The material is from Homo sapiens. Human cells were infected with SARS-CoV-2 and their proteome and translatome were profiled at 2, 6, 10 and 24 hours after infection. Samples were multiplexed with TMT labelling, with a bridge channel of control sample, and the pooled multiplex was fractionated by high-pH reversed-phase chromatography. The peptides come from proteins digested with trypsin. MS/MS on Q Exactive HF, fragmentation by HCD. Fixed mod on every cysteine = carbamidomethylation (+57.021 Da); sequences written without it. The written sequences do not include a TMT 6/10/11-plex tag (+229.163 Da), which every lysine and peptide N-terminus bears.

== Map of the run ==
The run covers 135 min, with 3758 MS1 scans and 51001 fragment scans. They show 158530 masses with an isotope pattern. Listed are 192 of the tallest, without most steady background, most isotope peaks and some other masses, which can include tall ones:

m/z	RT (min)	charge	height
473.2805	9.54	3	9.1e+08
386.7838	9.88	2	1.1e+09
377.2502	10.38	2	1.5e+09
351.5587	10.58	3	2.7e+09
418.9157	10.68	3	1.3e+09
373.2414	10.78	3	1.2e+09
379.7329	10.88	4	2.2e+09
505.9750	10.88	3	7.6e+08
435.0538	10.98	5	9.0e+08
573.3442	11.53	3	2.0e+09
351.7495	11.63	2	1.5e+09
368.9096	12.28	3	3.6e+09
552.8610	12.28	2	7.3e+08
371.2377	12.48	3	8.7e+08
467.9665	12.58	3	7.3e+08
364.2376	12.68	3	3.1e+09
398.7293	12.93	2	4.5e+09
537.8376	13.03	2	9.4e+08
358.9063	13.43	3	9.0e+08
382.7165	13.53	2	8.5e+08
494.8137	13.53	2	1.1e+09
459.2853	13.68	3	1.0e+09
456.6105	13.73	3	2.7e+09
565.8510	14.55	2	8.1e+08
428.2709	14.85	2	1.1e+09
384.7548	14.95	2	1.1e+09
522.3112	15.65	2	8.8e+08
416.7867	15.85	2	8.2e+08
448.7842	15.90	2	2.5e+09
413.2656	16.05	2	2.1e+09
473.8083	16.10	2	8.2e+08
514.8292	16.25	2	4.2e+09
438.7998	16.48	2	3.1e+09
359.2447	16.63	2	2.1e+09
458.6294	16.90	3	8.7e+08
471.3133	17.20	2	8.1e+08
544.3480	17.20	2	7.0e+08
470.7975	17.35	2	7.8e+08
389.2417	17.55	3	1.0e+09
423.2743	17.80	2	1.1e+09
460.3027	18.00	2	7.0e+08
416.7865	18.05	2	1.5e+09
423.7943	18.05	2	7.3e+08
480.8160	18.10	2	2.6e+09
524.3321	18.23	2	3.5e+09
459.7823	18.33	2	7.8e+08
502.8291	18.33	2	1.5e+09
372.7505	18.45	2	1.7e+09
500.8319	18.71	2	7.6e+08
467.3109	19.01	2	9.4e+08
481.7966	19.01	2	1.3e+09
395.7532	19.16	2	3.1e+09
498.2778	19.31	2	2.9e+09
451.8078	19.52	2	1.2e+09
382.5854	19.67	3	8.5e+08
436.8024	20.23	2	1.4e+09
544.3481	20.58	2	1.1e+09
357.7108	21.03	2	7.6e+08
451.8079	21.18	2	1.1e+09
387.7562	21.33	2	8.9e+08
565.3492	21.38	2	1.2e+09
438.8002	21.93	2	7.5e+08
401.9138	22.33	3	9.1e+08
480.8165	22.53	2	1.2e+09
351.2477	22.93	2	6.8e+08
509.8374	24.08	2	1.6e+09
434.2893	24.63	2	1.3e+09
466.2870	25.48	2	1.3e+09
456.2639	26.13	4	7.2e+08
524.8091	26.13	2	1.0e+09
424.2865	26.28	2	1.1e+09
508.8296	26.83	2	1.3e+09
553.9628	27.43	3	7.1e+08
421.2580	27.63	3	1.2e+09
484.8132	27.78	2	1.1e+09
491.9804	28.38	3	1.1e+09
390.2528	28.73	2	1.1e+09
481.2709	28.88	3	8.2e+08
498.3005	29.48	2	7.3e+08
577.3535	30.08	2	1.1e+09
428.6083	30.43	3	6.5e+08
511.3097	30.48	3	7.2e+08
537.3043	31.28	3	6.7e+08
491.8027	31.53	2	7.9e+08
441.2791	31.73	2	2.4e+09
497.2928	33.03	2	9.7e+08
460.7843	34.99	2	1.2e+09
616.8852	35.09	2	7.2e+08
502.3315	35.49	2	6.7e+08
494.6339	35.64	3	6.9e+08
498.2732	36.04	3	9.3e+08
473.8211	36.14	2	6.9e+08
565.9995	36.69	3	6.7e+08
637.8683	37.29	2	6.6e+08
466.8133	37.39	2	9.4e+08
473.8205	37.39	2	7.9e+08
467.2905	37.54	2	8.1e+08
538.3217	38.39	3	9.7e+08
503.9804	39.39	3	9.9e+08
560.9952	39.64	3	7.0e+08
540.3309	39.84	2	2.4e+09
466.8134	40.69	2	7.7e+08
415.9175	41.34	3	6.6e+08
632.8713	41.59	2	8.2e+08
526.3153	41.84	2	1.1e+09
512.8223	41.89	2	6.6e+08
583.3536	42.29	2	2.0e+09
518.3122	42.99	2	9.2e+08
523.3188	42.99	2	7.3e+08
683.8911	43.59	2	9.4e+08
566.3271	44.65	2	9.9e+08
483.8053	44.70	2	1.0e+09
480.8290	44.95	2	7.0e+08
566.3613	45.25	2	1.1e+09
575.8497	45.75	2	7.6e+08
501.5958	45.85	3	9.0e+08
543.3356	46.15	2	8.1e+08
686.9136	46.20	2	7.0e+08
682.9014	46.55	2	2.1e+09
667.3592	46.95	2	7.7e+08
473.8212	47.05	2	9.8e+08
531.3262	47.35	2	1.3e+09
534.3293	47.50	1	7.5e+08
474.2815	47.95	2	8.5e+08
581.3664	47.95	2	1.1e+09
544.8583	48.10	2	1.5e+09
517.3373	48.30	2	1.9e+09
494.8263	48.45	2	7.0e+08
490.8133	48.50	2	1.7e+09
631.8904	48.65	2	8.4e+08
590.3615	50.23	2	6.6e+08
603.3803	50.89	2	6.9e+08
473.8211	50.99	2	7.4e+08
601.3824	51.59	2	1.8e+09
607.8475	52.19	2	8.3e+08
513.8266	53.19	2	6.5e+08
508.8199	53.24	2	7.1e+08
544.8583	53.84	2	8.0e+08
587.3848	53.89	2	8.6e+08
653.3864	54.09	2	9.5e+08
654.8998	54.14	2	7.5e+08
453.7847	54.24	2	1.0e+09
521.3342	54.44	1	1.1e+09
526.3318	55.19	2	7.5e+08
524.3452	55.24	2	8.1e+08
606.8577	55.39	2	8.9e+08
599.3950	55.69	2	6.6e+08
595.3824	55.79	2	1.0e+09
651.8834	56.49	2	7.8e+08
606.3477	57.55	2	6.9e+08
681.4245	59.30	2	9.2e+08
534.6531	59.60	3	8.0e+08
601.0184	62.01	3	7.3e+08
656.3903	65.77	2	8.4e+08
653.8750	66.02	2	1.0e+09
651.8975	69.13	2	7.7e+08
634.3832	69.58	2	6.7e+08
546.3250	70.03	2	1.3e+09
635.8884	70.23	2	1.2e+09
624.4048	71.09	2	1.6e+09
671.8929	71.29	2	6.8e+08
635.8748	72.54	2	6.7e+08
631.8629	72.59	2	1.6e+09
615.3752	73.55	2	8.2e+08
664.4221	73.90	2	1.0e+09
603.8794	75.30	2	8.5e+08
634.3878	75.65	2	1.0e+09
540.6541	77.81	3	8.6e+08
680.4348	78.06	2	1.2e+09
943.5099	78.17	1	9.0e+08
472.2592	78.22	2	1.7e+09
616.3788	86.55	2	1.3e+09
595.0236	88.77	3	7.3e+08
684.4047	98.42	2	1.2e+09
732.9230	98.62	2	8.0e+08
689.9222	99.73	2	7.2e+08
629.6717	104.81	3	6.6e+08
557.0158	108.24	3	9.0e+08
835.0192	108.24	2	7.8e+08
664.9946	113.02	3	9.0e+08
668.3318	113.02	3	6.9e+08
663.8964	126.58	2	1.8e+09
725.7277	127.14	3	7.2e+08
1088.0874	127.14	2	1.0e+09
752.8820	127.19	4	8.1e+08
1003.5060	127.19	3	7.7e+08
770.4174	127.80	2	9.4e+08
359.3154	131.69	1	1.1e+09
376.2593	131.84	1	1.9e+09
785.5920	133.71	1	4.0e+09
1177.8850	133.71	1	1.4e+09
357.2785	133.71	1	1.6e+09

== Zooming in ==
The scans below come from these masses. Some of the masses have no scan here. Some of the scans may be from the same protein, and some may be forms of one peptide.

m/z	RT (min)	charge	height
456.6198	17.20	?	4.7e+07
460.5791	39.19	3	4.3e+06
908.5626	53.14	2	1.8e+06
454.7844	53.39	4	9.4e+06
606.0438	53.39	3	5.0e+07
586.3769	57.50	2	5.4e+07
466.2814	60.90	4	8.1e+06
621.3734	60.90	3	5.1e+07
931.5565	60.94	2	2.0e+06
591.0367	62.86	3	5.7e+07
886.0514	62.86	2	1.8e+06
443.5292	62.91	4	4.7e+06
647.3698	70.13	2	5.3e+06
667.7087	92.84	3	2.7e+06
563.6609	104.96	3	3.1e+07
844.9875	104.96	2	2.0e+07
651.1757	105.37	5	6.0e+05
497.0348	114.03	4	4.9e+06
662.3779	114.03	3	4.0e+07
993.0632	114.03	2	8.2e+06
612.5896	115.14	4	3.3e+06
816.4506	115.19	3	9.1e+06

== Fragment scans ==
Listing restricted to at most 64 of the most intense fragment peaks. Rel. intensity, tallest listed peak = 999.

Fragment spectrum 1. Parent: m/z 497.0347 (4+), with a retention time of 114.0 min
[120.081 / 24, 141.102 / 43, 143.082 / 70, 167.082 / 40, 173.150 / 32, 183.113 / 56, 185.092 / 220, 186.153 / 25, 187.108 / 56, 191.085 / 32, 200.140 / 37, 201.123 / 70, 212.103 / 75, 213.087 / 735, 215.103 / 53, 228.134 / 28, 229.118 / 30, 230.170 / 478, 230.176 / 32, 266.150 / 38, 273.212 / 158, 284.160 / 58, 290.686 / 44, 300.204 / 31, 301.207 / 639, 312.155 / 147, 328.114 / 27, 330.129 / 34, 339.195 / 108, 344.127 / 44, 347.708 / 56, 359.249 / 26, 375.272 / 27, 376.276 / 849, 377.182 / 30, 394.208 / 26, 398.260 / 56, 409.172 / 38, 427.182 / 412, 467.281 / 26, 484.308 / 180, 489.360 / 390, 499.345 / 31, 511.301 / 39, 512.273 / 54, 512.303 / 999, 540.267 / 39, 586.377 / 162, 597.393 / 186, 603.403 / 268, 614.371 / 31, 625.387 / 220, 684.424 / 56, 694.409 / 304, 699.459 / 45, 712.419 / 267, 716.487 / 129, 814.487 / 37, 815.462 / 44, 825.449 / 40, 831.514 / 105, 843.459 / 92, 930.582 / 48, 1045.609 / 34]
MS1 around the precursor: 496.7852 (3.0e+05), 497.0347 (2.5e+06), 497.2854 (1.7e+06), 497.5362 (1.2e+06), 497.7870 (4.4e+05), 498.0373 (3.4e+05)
Peptide: APNISMPDVDLNLK
Posterior probability: 0.99
Other contenders: nothing close
From: Neuroblast differentiation-associated protein AHNAK (AHNAK, Q09666)
Peaks accounted for:
| m/z | ion |
|---|---|
| 183.113 | internal IS-H2O |
| 185.092 | internal PD-CO |
| 187.108 | internal DV-CO |
| 200.140 | internal NI-CO |
| 201.123 | internal IS |
| 212.103 | internal PN |
| 213.087 | internal PD |
| 215.103 | internal DV |
| 228.134 | internal NI |
| 229.118 | internal DL |
| 230.170 | cleaved tag |
| 273.212 | a1 |
| 301.207 | b1 |
| 312.155 | internal PDV |
| 330.129 | internal DVD |
| 344.127 | internal MPD |
| 359.249 | y1-NH3 |
| 376.276 | y1 |
| 398.260 | b2 |
| 427.182 | internal PDVD |
| 484.308 | a3 |
| 489.360 | y2 |
| 512.303 | b3 |
| 540.267 | internal PDVDL |
| 586.377 | y3-NH3 |
| 597.393 | a4 |
| 603.403 | y3 |
| 625.387 | b4 |
| 684.424 | a5 |
| 694.409 | b5-H2O |
| 699.459 | y4-NH3 |
| 712.419 | b5 |
| 716.487 | y4 |
| 814.487 | y5-NH3 |
| 815.462 | a6 |
| 825.449 | b6-H2O |
| 831.514 | y5 |
| 843.459 | b6 |
| 930.582 | y6 |
| 1045.609 | y7 |

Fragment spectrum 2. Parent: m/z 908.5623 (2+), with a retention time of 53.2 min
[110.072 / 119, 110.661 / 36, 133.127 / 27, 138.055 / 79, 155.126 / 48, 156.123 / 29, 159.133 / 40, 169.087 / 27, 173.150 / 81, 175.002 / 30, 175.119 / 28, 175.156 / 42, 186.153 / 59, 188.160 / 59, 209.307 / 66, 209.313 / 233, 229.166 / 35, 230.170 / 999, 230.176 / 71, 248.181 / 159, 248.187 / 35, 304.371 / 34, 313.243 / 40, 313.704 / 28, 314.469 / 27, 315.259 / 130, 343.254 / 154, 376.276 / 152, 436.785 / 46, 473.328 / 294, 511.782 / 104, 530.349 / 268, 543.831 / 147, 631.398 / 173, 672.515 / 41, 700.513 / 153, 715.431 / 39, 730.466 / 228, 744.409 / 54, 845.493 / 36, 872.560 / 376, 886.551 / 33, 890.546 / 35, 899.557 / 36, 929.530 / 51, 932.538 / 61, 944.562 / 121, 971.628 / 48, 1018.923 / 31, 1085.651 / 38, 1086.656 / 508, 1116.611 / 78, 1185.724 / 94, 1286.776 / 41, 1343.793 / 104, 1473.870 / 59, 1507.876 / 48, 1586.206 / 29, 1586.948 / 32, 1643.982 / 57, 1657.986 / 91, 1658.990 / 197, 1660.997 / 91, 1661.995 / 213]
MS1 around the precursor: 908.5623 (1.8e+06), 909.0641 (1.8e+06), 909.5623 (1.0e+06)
Peptide: IKGDVDVTGPK
Posterior probability: 0.99
Other contenders: nothing close
From: Neuroblast differentiation-associated protein AHNAK (AHNAK, Q09666)
Peaks accounted for:
| m/z | ion |
|---|---|
| 230.170 | cleaved tag |
| 315.259 | a1 |
| 343.254 | b1 |
| 376.276 | y1 |
| 473.328 | y2 |
| 530.349 | y3 |
| 543.831 | b6++ |
| 631.398 | y4 |
| 672.515 | a2 |
| 700.513 | b2 |
| 730.466 | y5 |
| 845.493 | y6 |
| 872.560 | b4 |
| 899.557 | p-H2O++ |
| 944.562 | y7 |
| 971.628 | b5 |
| 1086.656 | b6 |
| 1116.611 | y9 |
| 1185.724 | b7 |
| 1286.776 | b8 |
| 1343.793 | b9 |
| 1473.870 | y10 |

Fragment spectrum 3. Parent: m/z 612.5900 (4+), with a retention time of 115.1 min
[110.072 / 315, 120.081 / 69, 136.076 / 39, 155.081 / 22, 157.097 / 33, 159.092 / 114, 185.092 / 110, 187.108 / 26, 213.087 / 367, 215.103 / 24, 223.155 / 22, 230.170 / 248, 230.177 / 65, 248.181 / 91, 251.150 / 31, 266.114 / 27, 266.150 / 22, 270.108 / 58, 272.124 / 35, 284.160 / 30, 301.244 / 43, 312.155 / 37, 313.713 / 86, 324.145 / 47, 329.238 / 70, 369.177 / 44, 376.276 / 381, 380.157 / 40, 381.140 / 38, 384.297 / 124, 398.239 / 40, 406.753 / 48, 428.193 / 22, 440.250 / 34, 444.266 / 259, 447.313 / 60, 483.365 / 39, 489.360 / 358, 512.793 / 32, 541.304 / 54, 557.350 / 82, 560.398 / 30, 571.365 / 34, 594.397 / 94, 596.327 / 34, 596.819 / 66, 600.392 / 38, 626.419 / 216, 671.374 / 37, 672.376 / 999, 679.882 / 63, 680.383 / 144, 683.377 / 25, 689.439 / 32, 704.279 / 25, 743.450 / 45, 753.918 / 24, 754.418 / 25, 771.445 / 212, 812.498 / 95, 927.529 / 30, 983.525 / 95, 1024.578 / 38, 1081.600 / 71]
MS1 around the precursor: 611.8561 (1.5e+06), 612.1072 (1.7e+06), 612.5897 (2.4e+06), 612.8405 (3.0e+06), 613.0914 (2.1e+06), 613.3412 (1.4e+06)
Peptide: VDIDVPDVGVQGPDWHLK
Posterior probability: 0.99
Other contenders: nothing close
From: Neuroblast differentiation-associated protein AHNAK (AHNAK, Q09666)
Peaks accounted for:
| m/z | ion |
|---|---|
| 110.072 | imm(H) |
| 155.081 | internal GP |
| 157.097 | internal VG |
| 159.092 | imm(W) |
| 185.092 | internal PD-CO |
| 187.108 | internal DV-CO |
| 213.087 | internal PD |
| 215.103 | internal DV |
| 223.155 | internal HL-CO |
| 230.170 | cleaved tag |
| 251.150 | internal HL |
| 270.108 | internal GPD |
| 272.124 | internal DVG |
| 301.244 | a1 |
| 312.155 | internal DVP |
| 313.713 | y3++ |
| 324.145 | internal WH |
| 329.238 | b1 |
| 369.177 | internal PDVG |
| 376.276 | y1 |
| 398.239 | y4-NH3++ |
| 406.753 | y4++ |
| 444.266 | b2 |
| 489.360 | y2 |
| 512.793 | y6++ |
| 541.304 | y7++ |
| 557.350 | b3 |
| 596.327 | y8-H2O++ |
| 596.819 | y8-NH3++ |
| 626.419 | y3 |
| 672.376 | b4 |
| 683.377 | y10++ |
| 743.450 | a5 |
| 771.445 | b5 |
| 812.498 | y4 |
| 927.529 | y5 |
| 983.525 | b7 |
| 1024.578 | y6 |
| 1081.600 | y7 |

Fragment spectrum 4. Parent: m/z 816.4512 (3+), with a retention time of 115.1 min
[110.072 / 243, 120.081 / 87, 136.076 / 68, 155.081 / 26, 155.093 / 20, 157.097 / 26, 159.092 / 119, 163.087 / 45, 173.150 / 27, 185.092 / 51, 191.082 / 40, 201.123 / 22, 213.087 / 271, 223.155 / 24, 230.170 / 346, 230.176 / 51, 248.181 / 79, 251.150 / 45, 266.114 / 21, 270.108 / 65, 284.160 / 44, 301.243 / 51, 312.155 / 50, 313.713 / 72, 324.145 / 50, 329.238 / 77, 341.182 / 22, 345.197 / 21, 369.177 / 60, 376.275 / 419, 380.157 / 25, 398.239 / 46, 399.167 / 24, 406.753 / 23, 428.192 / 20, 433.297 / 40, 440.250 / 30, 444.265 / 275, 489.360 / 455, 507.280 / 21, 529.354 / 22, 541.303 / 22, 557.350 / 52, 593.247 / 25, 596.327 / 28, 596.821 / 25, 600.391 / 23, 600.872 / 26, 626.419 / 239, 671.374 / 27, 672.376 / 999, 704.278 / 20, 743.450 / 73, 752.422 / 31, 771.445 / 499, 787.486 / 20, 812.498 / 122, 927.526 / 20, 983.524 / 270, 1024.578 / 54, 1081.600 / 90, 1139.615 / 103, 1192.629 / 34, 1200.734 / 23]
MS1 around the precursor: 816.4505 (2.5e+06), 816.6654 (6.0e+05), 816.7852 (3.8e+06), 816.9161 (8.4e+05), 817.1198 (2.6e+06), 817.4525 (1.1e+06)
Same neutral mass as scan 3, in a different charge state and at about the same time. Recurring here: that scan's y3, y3++, y4, y4++, y5, y6, y7 and y7++.
Peptide: VDIDVPDVGVQGPDWHLK
Posterior probability: 0.99
Other contenders: nothing close
From: Neuroblast differentiation-associated protein AHNAK (AHNAK, Q09666)
Peaks accounted for:
| m/z | ion |
|---|---|
| 110.072 | imm(H) |
| 155.081 | internal GP |
| 157.097 | internal VG |
| 159.092 | imm(W) |
| 185.092 | internal PD-CO |
| 213.087 | internal PD |
| 223.155 | internal HL-CO |
| 230.170 | cleaved tag |
| 251.150 | internal HL |
| 270.108 | internal GPD |
| 301.243 | a1 |
| 312.155 | internal DVP |
| 313.713 | y3++ |
| 324.145 | internal WH |
| 329.238 | b1 |
| 369.177 | internal PDVG |
| 376.275 | y1 |
| 398.239 | y4-NH3++ |
| 399.167 | internal PDW |
| 406.753 | y4++ |
| 444.265 | b2 |
| 489.360 | y2 |
| 529.354 | a3 |
| 541.303 | y7++ |
| 557.350 | b3 |
| 596.327 | y8-H2O++ |
| 596.821 | y8-NH3++ |
| 626.419 | y3 |
| 672.376 | b4 |
| 743.450 | a5 |
| 771.445 | b5 |
| 812.498 | y4 |
| 927.526 | y5 |
| 983.524 | b7 |
| 1024.578 | y6 |
| 1081.600 | y7 |
| 1139.615 | b9 |
| 1192.629 | y8-NH3 |

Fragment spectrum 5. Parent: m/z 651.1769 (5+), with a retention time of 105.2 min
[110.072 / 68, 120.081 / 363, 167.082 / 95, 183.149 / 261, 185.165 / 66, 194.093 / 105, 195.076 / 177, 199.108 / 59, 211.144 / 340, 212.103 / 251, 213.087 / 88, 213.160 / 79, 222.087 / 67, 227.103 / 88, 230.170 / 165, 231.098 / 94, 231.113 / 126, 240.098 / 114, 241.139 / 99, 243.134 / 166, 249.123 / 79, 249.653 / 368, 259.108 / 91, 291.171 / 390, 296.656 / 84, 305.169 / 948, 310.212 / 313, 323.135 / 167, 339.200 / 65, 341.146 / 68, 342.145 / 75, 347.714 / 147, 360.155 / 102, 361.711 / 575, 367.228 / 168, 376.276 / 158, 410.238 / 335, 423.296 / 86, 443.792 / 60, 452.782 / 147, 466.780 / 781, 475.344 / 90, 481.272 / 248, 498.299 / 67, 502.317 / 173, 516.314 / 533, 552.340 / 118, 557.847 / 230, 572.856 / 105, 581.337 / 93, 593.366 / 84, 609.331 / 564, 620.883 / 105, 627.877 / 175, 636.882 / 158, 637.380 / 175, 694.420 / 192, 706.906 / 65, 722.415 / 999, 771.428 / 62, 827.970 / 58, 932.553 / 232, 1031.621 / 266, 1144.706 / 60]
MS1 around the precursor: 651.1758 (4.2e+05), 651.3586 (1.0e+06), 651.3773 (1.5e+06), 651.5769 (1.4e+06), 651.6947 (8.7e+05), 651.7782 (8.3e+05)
Peptide: LKGEIDASVPELEGDLRGPQVDVK
Posterior probability: 0.90
Other contenders: nothing close
From: Neuroblast differentiation-associated protein AHNAK (AHNAK, Q09666)
Peaks accounted for:
| m/z | ion |
|---|---|
| 230.170 | cleaved tag |
| 376.276 | y1 |
| 443.792 | b4++ |
| 475.344 | y2 |
| 557.847 | b6++ |
| 593.366 | b7++ |
| 620.883 | y9++ |
| 627.877 | b8-H2O++ |
| 636.882 | b8++ |
| 637.380 | b8++ iso1 |
| 706.906 | y11++ |
| 771.428 | y12++ |
| 827.970 | y13++ |

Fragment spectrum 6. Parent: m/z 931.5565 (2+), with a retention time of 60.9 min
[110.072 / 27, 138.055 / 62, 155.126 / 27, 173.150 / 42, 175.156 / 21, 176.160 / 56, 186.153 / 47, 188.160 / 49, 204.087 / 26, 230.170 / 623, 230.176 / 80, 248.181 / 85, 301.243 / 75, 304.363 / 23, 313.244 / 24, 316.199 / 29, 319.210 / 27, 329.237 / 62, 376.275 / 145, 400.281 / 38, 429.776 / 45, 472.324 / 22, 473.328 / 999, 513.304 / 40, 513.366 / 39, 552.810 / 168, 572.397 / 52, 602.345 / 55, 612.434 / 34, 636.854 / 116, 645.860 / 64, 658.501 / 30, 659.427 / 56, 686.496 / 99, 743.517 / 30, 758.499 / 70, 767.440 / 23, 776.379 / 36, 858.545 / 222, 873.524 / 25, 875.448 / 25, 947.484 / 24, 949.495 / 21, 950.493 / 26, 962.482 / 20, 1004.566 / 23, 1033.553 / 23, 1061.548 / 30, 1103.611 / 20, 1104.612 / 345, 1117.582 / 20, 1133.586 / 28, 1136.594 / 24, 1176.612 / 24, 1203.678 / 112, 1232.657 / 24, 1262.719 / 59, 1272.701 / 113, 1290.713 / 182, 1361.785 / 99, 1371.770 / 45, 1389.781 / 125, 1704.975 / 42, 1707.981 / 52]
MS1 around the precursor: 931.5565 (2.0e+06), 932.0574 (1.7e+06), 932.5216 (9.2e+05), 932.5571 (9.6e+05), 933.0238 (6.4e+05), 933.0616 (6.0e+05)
Peptide: VKGDMDVSVPK
Posterior probability: 0.99
Other contenders: nothing close
From: Neuroblast differentiation-associated protein AHNAK (AHNAK, Q09666)
Peaks accounted for:
| m/z | ion |
|---|---|
| 230.170 | cleaved tag |
| 301.243 | a1 |
| 329.237 | b1 |
| 376.275 | y1 |
| 473.328 | y2 |
| 552.810 | b6++ |
| 572.397 | y3 |
| 602.345 | b7++ |
| 636.854 | b8-H2O++ |
| 645.860 | b8++ |
| 658.501 | a2 |
| 659.427 | y4 |
| 686.496 | b2 |
| 743.517 | b3 |
| 758.499 | y5 |
| 767.440 | y10++ |
| 858.545 | b4 |
| 873.524 | y6 |
| 1004.566 | y7 |
| 1104.612 | b6 |
| 1176.612 | y9 |
| 1203.678 | b7 |
| 1262.719 | a8 |
| 1272.701 | b8-H2O |
| 1290.713 | b8 |
| 1361.785 | a9 |
| 1371.770 | b9-H2O |
| 1389.781 | b9 |

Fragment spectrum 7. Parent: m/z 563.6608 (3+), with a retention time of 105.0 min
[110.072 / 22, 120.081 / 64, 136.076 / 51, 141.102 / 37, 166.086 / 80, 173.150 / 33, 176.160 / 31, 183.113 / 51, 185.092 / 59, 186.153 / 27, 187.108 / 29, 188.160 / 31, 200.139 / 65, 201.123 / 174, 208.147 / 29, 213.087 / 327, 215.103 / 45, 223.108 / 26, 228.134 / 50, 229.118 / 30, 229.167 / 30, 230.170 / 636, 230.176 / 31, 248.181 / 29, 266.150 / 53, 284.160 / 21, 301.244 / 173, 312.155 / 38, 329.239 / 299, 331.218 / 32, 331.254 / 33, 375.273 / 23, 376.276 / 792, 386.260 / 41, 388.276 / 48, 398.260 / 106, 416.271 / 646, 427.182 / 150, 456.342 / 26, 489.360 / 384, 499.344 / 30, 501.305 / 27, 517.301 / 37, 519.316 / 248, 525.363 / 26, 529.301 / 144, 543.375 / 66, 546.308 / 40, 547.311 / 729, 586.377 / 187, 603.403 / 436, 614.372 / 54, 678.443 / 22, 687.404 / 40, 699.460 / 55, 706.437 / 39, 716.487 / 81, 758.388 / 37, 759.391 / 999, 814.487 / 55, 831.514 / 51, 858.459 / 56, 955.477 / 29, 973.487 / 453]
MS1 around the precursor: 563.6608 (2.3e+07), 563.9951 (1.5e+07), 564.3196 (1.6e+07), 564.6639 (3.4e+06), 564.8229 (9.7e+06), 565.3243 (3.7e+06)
Peptide: VSMPDVDLNLK
Posterior probability: 0.99
Other contenders: nothing close
From: Neuroblast differentiation-associated protein AHNAK (AHNAK, Q09666)
Peaks accounted for:
| m/z | ion |
|---|---|
| 185.092 | internal PD-CO |
| 187.108 | internal DV-CO |
| 200.139 | internal LN-CO |
| 201.123 | internal DL-CO |
| 213.087 | internal PD |
| 215.103 | internal DV |
| 228.134 | internal LN |
| 229.118 | internal DL |
| 230.170 | cleaved tag |
| 301.244 | a1 |
| 312.155 | internal PDV |
| 329.239 | b1 |
| 376.276 | y1 |
| 388.276 | a2 |
| 398.260 | b2-H2O |
| 416.271 | b2 |
| 427.182 | internal PDVD |
| 489.360 | y2 |
| 519.316 | a3 |
| 529.301 | b3-H2O |
| 547.311 | b3 |
| 586.377 | y3-NH3 |
| 603.403 | y3 |
| 699.460 | y4-NH3 |
| 716.487 | y4 |
| 759.391 | b5 |
| 814.487 | y5-NH3 |
| 831.514 | y5 |
| 858.459 | b6 |
| 955.477 | b7-H2O |
| 973.487 | b7 |

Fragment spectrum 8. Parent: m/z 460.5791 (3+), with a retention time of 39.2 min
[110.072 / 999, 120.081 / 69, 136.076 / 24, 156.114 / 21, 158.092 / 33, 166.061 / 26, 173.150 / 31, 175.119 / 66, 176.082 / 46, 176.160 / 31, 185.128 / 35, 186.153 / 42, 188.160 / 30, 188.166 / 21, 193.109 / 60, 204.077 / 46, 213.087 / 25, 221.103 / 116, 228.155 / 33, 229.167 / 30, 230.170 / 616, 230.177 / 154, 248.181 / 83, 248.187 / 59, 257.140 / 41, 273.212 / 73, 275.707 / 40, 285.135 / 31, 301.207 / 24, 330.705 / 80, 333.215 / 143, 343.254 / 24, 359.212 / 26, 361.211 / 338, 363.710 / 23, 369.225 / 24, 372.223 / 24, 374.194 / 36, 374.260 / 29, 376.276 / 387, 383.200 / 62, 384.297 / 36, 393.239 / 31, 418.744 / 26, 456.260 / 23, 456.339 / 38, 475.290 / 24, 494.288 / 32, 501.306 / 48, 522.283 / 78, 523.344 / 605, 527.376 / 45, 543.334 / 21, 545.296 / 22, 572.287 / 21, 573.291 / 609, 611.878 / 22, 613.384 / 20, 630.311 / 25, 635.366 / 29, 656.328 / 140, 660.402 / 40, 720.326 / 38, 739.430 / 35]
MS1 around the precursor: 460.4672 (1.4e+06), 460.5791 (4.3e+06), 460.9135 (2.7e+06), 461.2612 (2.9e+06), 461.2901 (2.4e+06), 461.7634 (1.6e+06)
Peptide: MPDM(ox)HFK
Posterior probability: 0.95
Other contenders: nothing close
From: Neuroblast differentiation-associated protein AHNAK (AHNAK, Q09666)
Peaks accounted for:
| m/z | ion |
|---|---|
| 110.072 | imm(H) |
| 120.081 | imm(F) |
| 213.087 | internal PD |
| 230.170 | cleaved tag |
| 257.140 | internal HF-CO |
| 285.135 | internal HF |
| 330.705 | y3++ |
| 333.215 | a1 |
| 361.211 | b1 |
| 376.276 | y1 |
| 523.344 | y2 |
| 545.296 | a3 |
| 573.291 | b3 |
| 656.328 | b4-CH4SO |
| 660.402 | y3 |
| 720.326 | b4 |

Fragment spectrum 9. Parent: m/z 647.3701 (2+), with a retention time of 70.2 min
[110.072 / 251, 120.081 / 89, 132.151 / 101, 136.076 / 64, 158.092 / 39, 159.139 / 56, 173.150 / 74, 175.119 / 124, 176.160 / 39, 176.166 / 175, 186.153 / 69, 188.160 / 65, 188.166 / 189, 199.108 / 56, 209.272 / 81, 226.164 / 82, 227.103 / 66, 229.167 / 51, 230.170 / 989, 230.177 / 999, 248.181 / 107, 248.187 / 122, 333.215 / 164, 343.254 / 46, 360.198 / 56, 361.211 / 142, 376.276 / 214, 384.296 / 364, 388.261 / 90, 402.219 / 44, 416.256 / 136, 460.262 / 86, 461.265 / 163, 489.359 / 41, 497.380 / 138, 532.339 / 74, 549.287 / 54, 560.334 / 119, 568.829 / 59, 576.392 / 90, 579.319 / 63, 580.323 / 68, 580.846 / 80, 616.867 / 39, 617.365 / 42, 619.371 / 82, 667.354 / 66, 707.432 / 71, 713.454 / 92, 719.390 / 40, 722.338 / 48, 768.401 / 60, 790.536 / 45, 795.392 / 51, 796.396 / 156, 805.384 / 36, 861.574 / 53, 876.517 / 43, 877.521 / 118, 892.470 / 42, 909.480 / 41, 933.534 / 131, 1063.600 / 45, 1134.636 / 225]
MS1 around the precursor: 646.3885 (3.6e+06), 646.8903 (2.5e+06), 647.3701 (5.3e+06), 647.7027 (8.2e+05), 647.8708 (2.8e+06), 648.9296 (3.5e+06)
Peptide: MPEMSIK
Posterior probability: 0.90
Other contenders: nothing close
From: Neuroblast differentiation-associated protein AHNAK (AHNAK, Q09666)
Peaks accounted for:
| m/z | ion |
|---|---|
| 230.170 | cleaved tag |
| 333.215 | a1 |
| 361.211 | b1 |
| 376.276 | y1 |
| 489.359 | y2 |
| 576.392 | y3 |
| 707.432 | y4 |
| 805.384 | b5 |
| 933.534 | y6 |

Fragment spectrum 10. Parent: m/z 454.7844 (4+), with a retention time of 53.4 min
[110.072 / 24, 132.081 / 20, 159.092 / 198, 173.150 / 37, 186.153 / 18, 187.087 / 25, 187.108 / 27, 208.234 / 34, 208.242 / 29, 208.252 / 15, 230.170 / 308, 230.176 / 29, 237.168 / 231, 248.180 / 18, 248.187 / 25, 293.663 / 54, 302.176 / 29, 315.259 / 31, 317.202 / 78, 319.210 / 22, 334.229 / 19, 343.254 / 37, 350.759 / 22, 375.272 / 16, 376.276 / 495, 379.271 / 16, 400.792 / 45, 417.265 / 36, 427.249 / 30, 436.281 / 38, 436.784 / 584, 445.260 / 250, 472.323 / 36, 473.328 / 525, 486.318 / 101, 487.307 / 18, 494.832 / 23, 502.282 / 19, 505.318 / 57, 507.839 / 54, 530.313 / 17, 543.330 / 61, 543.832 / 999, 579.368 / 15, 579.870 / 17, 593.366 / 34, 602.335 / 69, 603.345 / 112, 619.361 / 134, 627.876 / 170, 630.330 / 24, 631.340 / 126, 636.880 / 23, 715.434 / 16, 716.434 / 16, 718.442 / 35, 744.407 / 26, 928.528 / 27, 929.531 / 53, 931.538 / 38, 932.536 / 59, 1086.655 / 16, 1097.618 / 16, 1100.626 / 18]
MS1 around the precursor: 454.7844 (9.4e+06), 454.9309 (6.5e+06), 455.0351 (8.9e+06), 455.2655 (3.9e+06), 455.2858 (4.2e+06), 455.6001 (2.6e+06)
Peptide: IKGDVDVSAPK
Posterior probability: 0.95
Other contenders: nothing close
From: Neuroblast differentiation-associated protein AHNAK (AHNAK, Q09666)
Peaks accounted for:
| m/z | ion |
|---|---|
| 187.108 | internal VS |
| 230.170 | cleaved tag |
| 237.168 | y2++ |
| 315.259 | a1 |
| 343.254 | b1 |
| 350.759 | b2++ |
| 376.276 | y1 |
| 379.271 | b3++ |
| 436.784 | b4++ |
| 473.328 | y2 |
| 486.318 | b5++ |
| 530.313 | internal KGD |
| 543.832 | b6++ |
| 593.366 | b7++ |
| 627.876 | b8-H2O++ |
| 636.880 | b8++ |
| 1086.655 | b6 |

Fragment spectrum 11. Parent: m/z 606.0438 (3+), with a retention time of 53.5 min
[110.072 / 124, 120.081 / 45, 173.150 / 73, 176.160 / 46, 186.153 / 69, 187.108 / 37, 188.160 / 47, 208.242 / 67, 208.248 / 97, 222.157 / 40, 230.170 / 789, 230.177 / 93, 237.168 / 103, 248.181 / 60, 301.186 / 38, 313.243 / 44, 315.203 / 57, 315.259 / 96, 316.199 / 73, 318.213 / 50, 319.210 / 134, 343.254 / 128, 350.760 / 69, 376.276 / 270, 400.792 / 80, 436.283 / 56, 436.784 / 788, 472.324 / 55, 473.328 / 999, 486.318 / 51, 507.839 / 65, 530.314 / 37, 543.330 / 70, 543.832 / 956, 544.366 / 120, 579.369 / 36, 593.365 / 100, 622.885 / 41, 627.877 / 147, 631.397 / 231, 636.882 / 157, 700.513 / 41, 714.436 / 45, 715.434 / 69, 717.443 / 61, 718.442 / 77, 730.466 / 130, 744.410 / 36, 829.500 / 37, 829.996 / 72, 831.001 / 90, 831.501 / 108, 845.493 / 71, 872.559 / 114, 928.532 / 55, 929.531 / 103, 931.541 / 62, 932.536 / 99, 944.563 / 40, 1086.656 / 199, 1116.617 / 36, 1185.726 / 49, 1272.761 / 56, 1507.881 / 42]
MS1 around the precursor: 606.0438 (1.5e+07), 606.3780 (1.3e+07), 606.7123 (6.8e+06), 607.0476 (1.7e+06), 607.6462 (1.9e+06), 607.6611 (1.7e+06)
Same neutral mass as scan 10, at another charge and at about the same time. Shared peaks include that scan's b5++, b6, b6++, b7++, b8++, y1, y2 and y2++.
Peptide: IKGDVDVSAPK
Posterior probability: 0.99
Other contenders: nothing close
From: Neuroblast differentiation-associated protein AHNAK (AHNAK, Q09666)
Peaks accounted for:
| m/z | ion |
|---|---|
| 187.108 | internal VS |
| 230.170 | cleaved tag |
| 237.168 | y2++ |
| 315.259 | a1 |
| 316.199 | y4++ |
| 343.254 | b1 |
| 350.760 | b2++ |
| 376.276 | y1 |
| 436.784 | b4++ |
| 473.328 | y2 |
| 486.318 | b5++ |
| 530.314 | internal KGD |
| 543.832 | b6++ |
| 544.366 | y3 |
| 593.365 | b7++ |
| 627.877 | b8-H2O++ |
| 631.397 | y4 |
| 636.882 | b8++ |
| 700.513 | b2 |
| 730.466 | y5 |
| 845.493 | y6 |
| 872.559 | b4 |
| 944.563 | y7 |
| 1086.656 | b6 |
| 1116.617 | y9 |
| 1185.726 | b7 |
| 1272.761 | b8 |

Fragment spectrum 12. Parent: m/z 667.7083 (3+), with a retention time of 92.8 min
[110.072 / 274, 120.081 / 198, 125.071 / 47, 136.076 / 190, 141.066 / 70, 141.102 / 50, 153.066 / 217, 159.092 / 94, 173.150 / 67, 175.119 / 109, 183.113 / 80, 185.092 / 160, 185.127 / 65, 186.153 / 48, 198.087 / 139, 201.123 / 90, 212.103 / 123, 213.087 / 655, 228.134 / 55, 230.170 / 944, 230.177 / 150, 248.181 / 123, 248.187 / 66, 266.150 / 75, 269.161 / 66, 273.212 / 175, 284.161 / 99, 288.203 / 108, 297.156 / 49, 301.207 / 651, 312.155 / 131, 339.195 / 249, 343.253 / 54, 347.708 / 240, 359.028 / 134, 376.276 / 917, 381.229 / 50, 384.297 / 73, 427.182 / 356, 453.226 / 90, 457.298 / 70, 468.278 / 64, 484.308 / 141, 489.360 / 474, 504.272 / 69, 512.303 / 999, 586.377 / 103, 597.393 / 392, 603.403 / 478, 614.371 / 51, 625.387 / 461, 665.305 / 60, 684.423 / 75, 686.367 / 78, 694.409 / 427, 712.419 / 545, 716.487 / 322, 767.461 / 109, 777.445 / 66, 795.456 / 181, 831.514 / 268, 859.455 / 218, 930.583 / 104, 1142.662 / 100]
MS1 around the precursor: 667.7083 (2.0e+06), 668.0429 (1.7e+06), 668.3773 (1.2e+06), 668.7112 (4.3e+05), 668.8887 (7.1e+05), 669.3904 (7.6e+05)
Compared with scan 1, this peptide measures about 15.99 Da heavier. Recurring here: scan 1's b4, b5, y1, y2, y3, y4, y5 and y6. Moved by the same mass: that scan's b6 to 859.455.
Peptide: APNISM(ox)PDVDLNLK
Posterior probability: 0.99
Other contenders: nothing close
From: Neuroblast differentiation-associated protein AHNAK (AHNAK, Q09666)
Peaks accounted for:
| m/z | ion |
|---|---|
| 183.113 | internal IS-H2O |
| 185.092 | internal PD-CO |
| 201.123 | internal IS |
| 212.103 | internal PN |
| 213.087 | internal PD |
| 228.134 | internal NI |
| 230.170 | cleaved tag |
| 273.212 | a1 |
| 301.207 | b1 |
| 312.155 | internal PDV |
| 376.276 | y1 |
| 427.182 | internal PDVD |
| 484.308 | a3 |
| 489.360 | y2 |
| 512.303 | b3 |
| 586.377 | y3-NH3 |
| 597.393 | a4 |
| 603.403 | y3 |
| 625.387 | b4 |
| 684.423 | a5 |
| 694.409 | b5-H2O |
| 712.419 | b5 |
| 716.487 | y4 |
| 795.456 | b6-CH4SO |
| 831.514 | y5 |
| 859.455 | b6 |
| 930.583 | y6 |
| 1142.662 | y8 |

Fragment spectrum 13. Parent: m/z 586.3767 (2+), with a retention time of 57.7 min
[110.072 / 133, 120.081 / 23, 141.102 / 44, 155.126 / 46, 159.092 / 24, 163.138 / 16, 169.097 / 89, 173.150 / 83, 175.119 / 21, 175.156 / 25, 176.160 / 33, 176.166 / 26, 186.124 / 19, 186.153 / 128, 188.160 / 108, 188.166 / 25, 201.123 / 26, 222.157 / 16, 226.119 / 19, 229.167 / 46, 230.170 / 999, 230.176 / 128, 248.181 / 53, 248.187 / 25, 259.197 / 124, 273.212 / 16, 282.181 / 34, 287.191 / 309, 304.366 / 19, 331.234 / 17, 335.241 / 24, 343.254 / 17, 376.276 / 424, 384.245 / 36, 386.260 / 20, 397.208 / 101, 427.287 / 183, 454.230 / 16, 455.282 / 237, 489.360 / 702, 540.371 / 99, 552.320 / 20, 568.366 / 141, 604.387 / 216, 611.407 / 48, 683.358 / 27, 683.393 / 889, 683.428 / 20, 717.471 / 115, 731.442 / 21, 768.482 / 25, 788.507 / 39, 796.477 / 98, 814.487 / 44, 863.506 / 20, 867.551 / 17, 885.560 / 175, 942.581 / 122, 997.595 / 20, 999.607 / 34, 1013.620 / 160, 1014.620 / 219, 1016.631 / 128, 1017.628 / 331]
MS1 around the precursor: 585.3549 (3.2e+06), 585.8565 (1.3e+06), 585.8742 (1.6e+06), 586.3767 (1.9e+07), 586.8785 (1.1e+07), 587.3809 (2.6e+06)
Peptide: GPALDIK
Posterior probability: 0.99
Other contenders: nothing close
From: Neuroblast differentiation-associated protein AHNAK (AHNAK, Q09666)
Peaks accounted for:
| m/z | ion |
|---|---|
| 141.102 | internal PA-CO |
| 169.097 | internal PA |
| 230.170 | cleaved tag |
| 259.197 | a1 |
| 282.181 | internal PAL |
| 287.191 | b1 |
| 376.276 | y1 |
| 384.245 | b2 |
| 397.208 | internal PALD |
| 427.287 | a3 |
| 455.282 | b3 |
| 489.360 | y2 |
| 540.371 | a4 |
| 568.366 | b4 |
| 604.387 | y3 |
| 683.393 | b5 |
| 717.471 | y4 |
| 768.482 | a6 |
| 788.507 | y5 |
| 796.477 | b6 |
| 867.551 | y6-H2O |
| 885.560 | y6 |

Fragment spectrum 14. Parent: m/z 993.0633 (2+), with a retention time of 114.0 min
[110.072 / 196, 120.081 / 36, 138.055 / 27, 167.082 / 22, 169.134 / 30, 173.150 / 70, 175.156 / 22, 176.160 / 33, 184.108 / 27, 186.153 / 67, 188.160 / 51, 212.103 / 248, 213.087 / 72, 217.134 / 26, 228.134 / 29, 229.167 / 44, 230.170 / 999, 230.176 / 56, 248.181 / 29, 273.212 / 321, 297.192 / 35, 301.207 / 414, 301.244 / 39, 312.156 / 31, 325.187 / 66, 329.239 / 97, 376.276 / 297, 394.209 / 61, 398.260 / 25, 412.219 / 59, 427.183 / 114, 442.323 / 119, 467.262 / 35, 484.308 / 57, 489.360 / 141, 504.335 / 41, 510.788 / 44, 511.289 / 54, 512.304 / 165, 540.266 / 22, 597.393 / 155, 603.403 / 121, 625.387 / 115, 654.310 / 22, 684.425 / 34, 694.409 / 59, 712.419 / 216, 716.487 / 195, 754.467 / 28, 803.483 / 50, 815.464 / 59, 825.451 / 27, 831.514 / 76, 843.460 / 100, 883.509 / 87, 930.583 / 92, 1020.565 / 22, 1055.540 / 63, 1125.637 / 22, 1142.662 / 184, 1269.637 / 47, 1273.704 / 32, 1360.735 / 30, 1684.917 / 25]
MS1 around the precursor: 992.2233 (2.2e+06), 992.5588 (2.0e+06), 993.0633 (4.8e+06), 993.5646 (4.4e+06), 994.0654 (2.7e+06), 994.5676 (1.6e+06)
The same neutral mass as scan 1, in a different charge state and at about the same time. Shared peaks include scan 1's b5, b6, y1, y2, y3, y4, y5 and y6.
Peptide: APNISMPDVDLNLK
Posterior probability: 0.99
Other contenders: nothing close
From: Neuroblast differentiation-associated protein AHNAK (AHNAK, Q09666)
Peaks accounted for:
| m/z | ion |
|---|---|
| 184.108 | internal PN-CO |
| 212.103 | internal PN |
| 213.087 | internal PD |
| 228.134 | internal NI |
| 230.170 | cleaved tag |
| 273.212 | a1 |
| 301.207 | b1 |
| 312.156 | internal PDV |
| 325.187 | internal PNI |
| 376.276 | y1 |
| 398.260 | b2 |
| 412.219 | internal PNIS |
| 427.183 | internal PDVD |
| 484.308 | a3 |
| 489.360 | y2 |
| 512.304 | b3 |
| 540.266 | internal PDVDL |
| 597.393 | a4 |
| 603.403 | y3 |
| 625.387 | b4 |
| 654.310 | internal PDVDLN |
| 684.425 | a5 |
| 694.409 | b5-H2O |
| 712.419 | b5 |
| 716.487 | y4 |
| 815.464 | a6 |
| 825.451 | b6-H2O |
| 831.514 | y5 |
| 843.460 | b6 |
| 930.583 | y6 |
| 1055.540 | b8 |
| 1125.637 | y8-NH3 |
| 1142.662 | y8 |
| 1269.637 | b10 |
| 1273.704 | y9 |
| 1360.735 | y10 |
| 1684.917 | y13 |

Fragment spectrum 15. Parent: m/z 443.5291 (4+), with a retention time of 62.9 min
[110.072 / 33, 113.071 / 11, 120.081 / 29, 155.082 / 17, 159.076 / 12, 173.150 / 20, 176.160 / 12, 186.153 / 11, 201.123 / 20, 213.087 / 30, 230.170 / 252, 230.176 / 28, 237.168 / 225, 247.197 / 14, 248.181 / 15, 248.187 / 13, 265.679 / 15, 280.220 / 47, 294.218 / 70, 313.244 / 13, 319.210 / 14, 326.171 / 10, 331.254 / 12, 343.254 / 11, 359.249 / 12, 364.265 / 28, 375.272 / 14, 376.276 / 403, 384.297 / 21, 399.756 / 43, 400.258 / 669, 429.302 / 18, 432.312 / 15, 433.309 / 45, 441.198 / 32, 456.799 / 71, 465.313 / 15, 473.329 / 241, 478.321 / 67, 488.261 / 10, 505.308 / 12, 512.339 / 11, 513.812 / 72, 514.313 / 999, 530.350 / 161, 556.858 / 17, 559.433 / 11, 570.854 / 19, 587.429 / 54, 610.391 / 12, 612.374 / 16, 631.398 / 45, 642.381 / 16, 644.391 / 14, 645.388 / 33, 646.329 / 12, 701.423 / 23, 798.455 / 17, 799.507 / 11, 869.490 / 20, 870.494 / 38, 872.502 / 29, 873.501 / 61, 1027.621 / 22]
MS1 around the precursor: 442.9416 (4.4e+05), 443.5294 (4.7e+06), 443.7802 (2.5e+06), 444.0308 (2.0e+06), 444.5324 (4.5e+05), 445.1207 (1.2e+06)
Peptide: KPDIDITGPK
Posterior probability: 0.99
Other contenders: nothing close
From: Neuroblast differentiation-associated protein AHNAK (AHNAK, Q09666)
Peaks accounted for:
| m/z | ion |
|---|---|
| 155.082 | internal GP |
| 159.076 | internal TG |
| 213.087 | internal PD |
| 230.170 | cleaved tag |
| 237.168 | y2++ |
| 265.679 | y3++ |
| 294.218 | b1++ |
| 326.171 | internal PDI |
| 359.249 | y1-NH3 |
| 376.276 | y1 |
| 400.258 | b3++ |
| 441.198 | internal PDID |
| 456.799 | b4++ |
| 473.329 | y2 |
| 505.308 | b5-H2O++ |
| 512.339 | y3-H2O |
| 514.313 | b5++ |
| 530.350 | y3 |
| 559.433 | a1 |
| 570.854 | b6++ |
| 587.429 | b1 |
| 612.374 | b7-H2O++ |
| 631.398 | y4 |
| 799.507 | b3 |
| 1027.621 | b5 |

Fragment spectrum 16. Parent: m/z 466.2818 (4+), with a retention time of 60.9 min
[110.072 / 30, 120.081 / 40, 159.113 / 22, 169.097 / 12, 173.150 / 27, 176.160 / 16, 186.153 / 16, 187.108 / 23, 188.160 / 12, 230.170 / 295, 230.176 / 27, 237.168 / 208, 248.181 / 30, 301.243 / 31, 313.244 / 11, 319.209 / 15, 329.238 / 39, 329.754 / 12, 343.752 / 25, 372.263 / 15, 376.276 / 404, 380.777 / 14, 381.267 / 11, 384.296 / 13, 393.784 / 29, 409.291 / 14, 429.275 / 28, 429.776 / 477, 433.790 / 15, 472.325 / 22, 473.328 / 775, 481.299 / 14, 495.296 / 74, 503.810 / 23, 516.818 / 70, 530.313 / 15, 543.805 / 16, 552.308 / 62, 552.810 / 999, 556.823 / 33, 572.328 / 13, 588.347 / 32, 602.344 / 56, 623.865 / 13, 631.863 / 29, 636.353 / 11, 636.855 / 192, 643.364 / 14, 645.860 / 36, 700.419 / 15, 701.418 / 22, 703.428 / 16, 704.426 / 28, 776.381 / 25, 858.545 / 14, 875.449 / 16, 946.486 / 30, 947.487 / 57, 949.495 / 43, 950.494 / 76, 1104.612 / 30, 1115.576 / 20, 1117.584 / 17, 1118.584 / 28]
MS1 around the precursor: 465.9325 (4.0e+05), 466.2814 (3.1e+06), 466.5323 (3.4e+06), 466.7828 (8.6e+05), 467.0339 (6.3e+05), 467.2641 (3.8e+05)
Same neutral mass as scan 6, at another charge and at about the same time. Recurring here: scan 6's b1, b4, b6, b6++, b7++, b8++, y1 and y2.
Peptide: VKGDMDVSVPK
Posterior probability: 0.99
Other contenders: nothing close
From: Neuroblast differentiation-associated protein AHNAK (AHNAK, Q09666)
Peaks accounted for:
| m/z | ion |
|---|---|
| 159.113 | internal VS-CO |
| 169.097 | internal VS-H2O |
| 187.108 | internal VS |
| 230.170 | cleaved tag |
| 237.168 | y2++ |
| 301.243 | a1 |
| 329.238 | b1 |
| 343.752 | b2++ |
| 372.263 | b3++ |
| 376.276 | y1 |
| 429.776 | b4++ |
| 473.328 | y2 |
| 495.296 | b5++ |
| 530.313 | internal KGD |
| 543.805 | b6-H2O++ |
| 552.810 | b6++ |
| 602.344 | b7++ |
| 636.855 | b8-H2O++ |
| 645.860 | b8++ |
| 858.545 | b4 |
| 1104.612 | b6 |

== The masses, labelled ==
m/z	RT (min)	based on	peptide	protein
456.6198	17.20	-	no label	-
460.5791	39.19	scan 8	MPDM(ox)HFK	AHNAK
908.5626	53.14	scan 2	IKGDVDVTGPK	AHNAK
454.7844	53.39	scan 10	IKGDVDVSAPK	AHNAK
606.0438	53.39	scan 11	IKGDVDVSAPK	AHNAK
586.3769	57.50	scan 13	GPALDIK	AHNAK
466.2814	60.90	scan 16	VKGDMDVSVPK	AHNAK
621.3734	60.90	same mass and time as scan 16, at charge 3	VKGDMDVSVPK	AHNAK
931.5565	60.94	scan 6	VKGDMDVSVPK	AHNAK
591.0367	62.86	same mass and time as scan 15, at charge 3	KPDIDITGPK	AHNAK
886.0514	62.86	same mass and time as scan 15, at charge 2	KPDIDITGPK	AHNAK
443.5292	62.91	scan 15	KPDIDITGPK	AHNAK
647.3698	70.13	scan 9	MPEMSIK	AHNAK
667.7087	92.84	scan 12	APNISM(ox)PDVDLNLK	AHNAK
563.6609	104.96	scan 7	VSMPDVDLNLK	AHNAK
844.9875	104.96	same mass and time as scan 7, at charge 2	VSMPDVDLNLK	AHNAK
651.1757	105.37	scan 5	LKGEIDASVPELEGDLRGPQVDVK	AHNAK
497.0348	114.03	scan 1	APNISMPDVDLNLK	AHNAK
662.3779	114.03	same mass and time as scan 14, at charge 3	APNISMPDVDLNLK	AHNAK
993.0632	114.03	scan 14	APNISMPDVDLNLK	AHNAK
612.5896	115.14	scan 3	VDIDVPDVGVQGPDWHLK	AHNAK
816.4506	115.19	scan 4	VDIDVPDVGVQGPDWHLK	AHNAK

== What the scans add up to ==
- Scans 1, 2, 3, 4, 5, 6, 7, 8, 9, 10, 11, 12, 13, 14, 15 and 16: 11 peptides of Neuroblast differentiation-associated protein AHNAK (AHNAK, Q09666). These scans cover residues 1441-1447, 1667-1677, 1781-1791, 1795-1818, 1912-1918, 2326-2336, 2450-2463, 2849-2859, 3004-3021, 3250-3256 and 3375-3384 of its 5890 residues.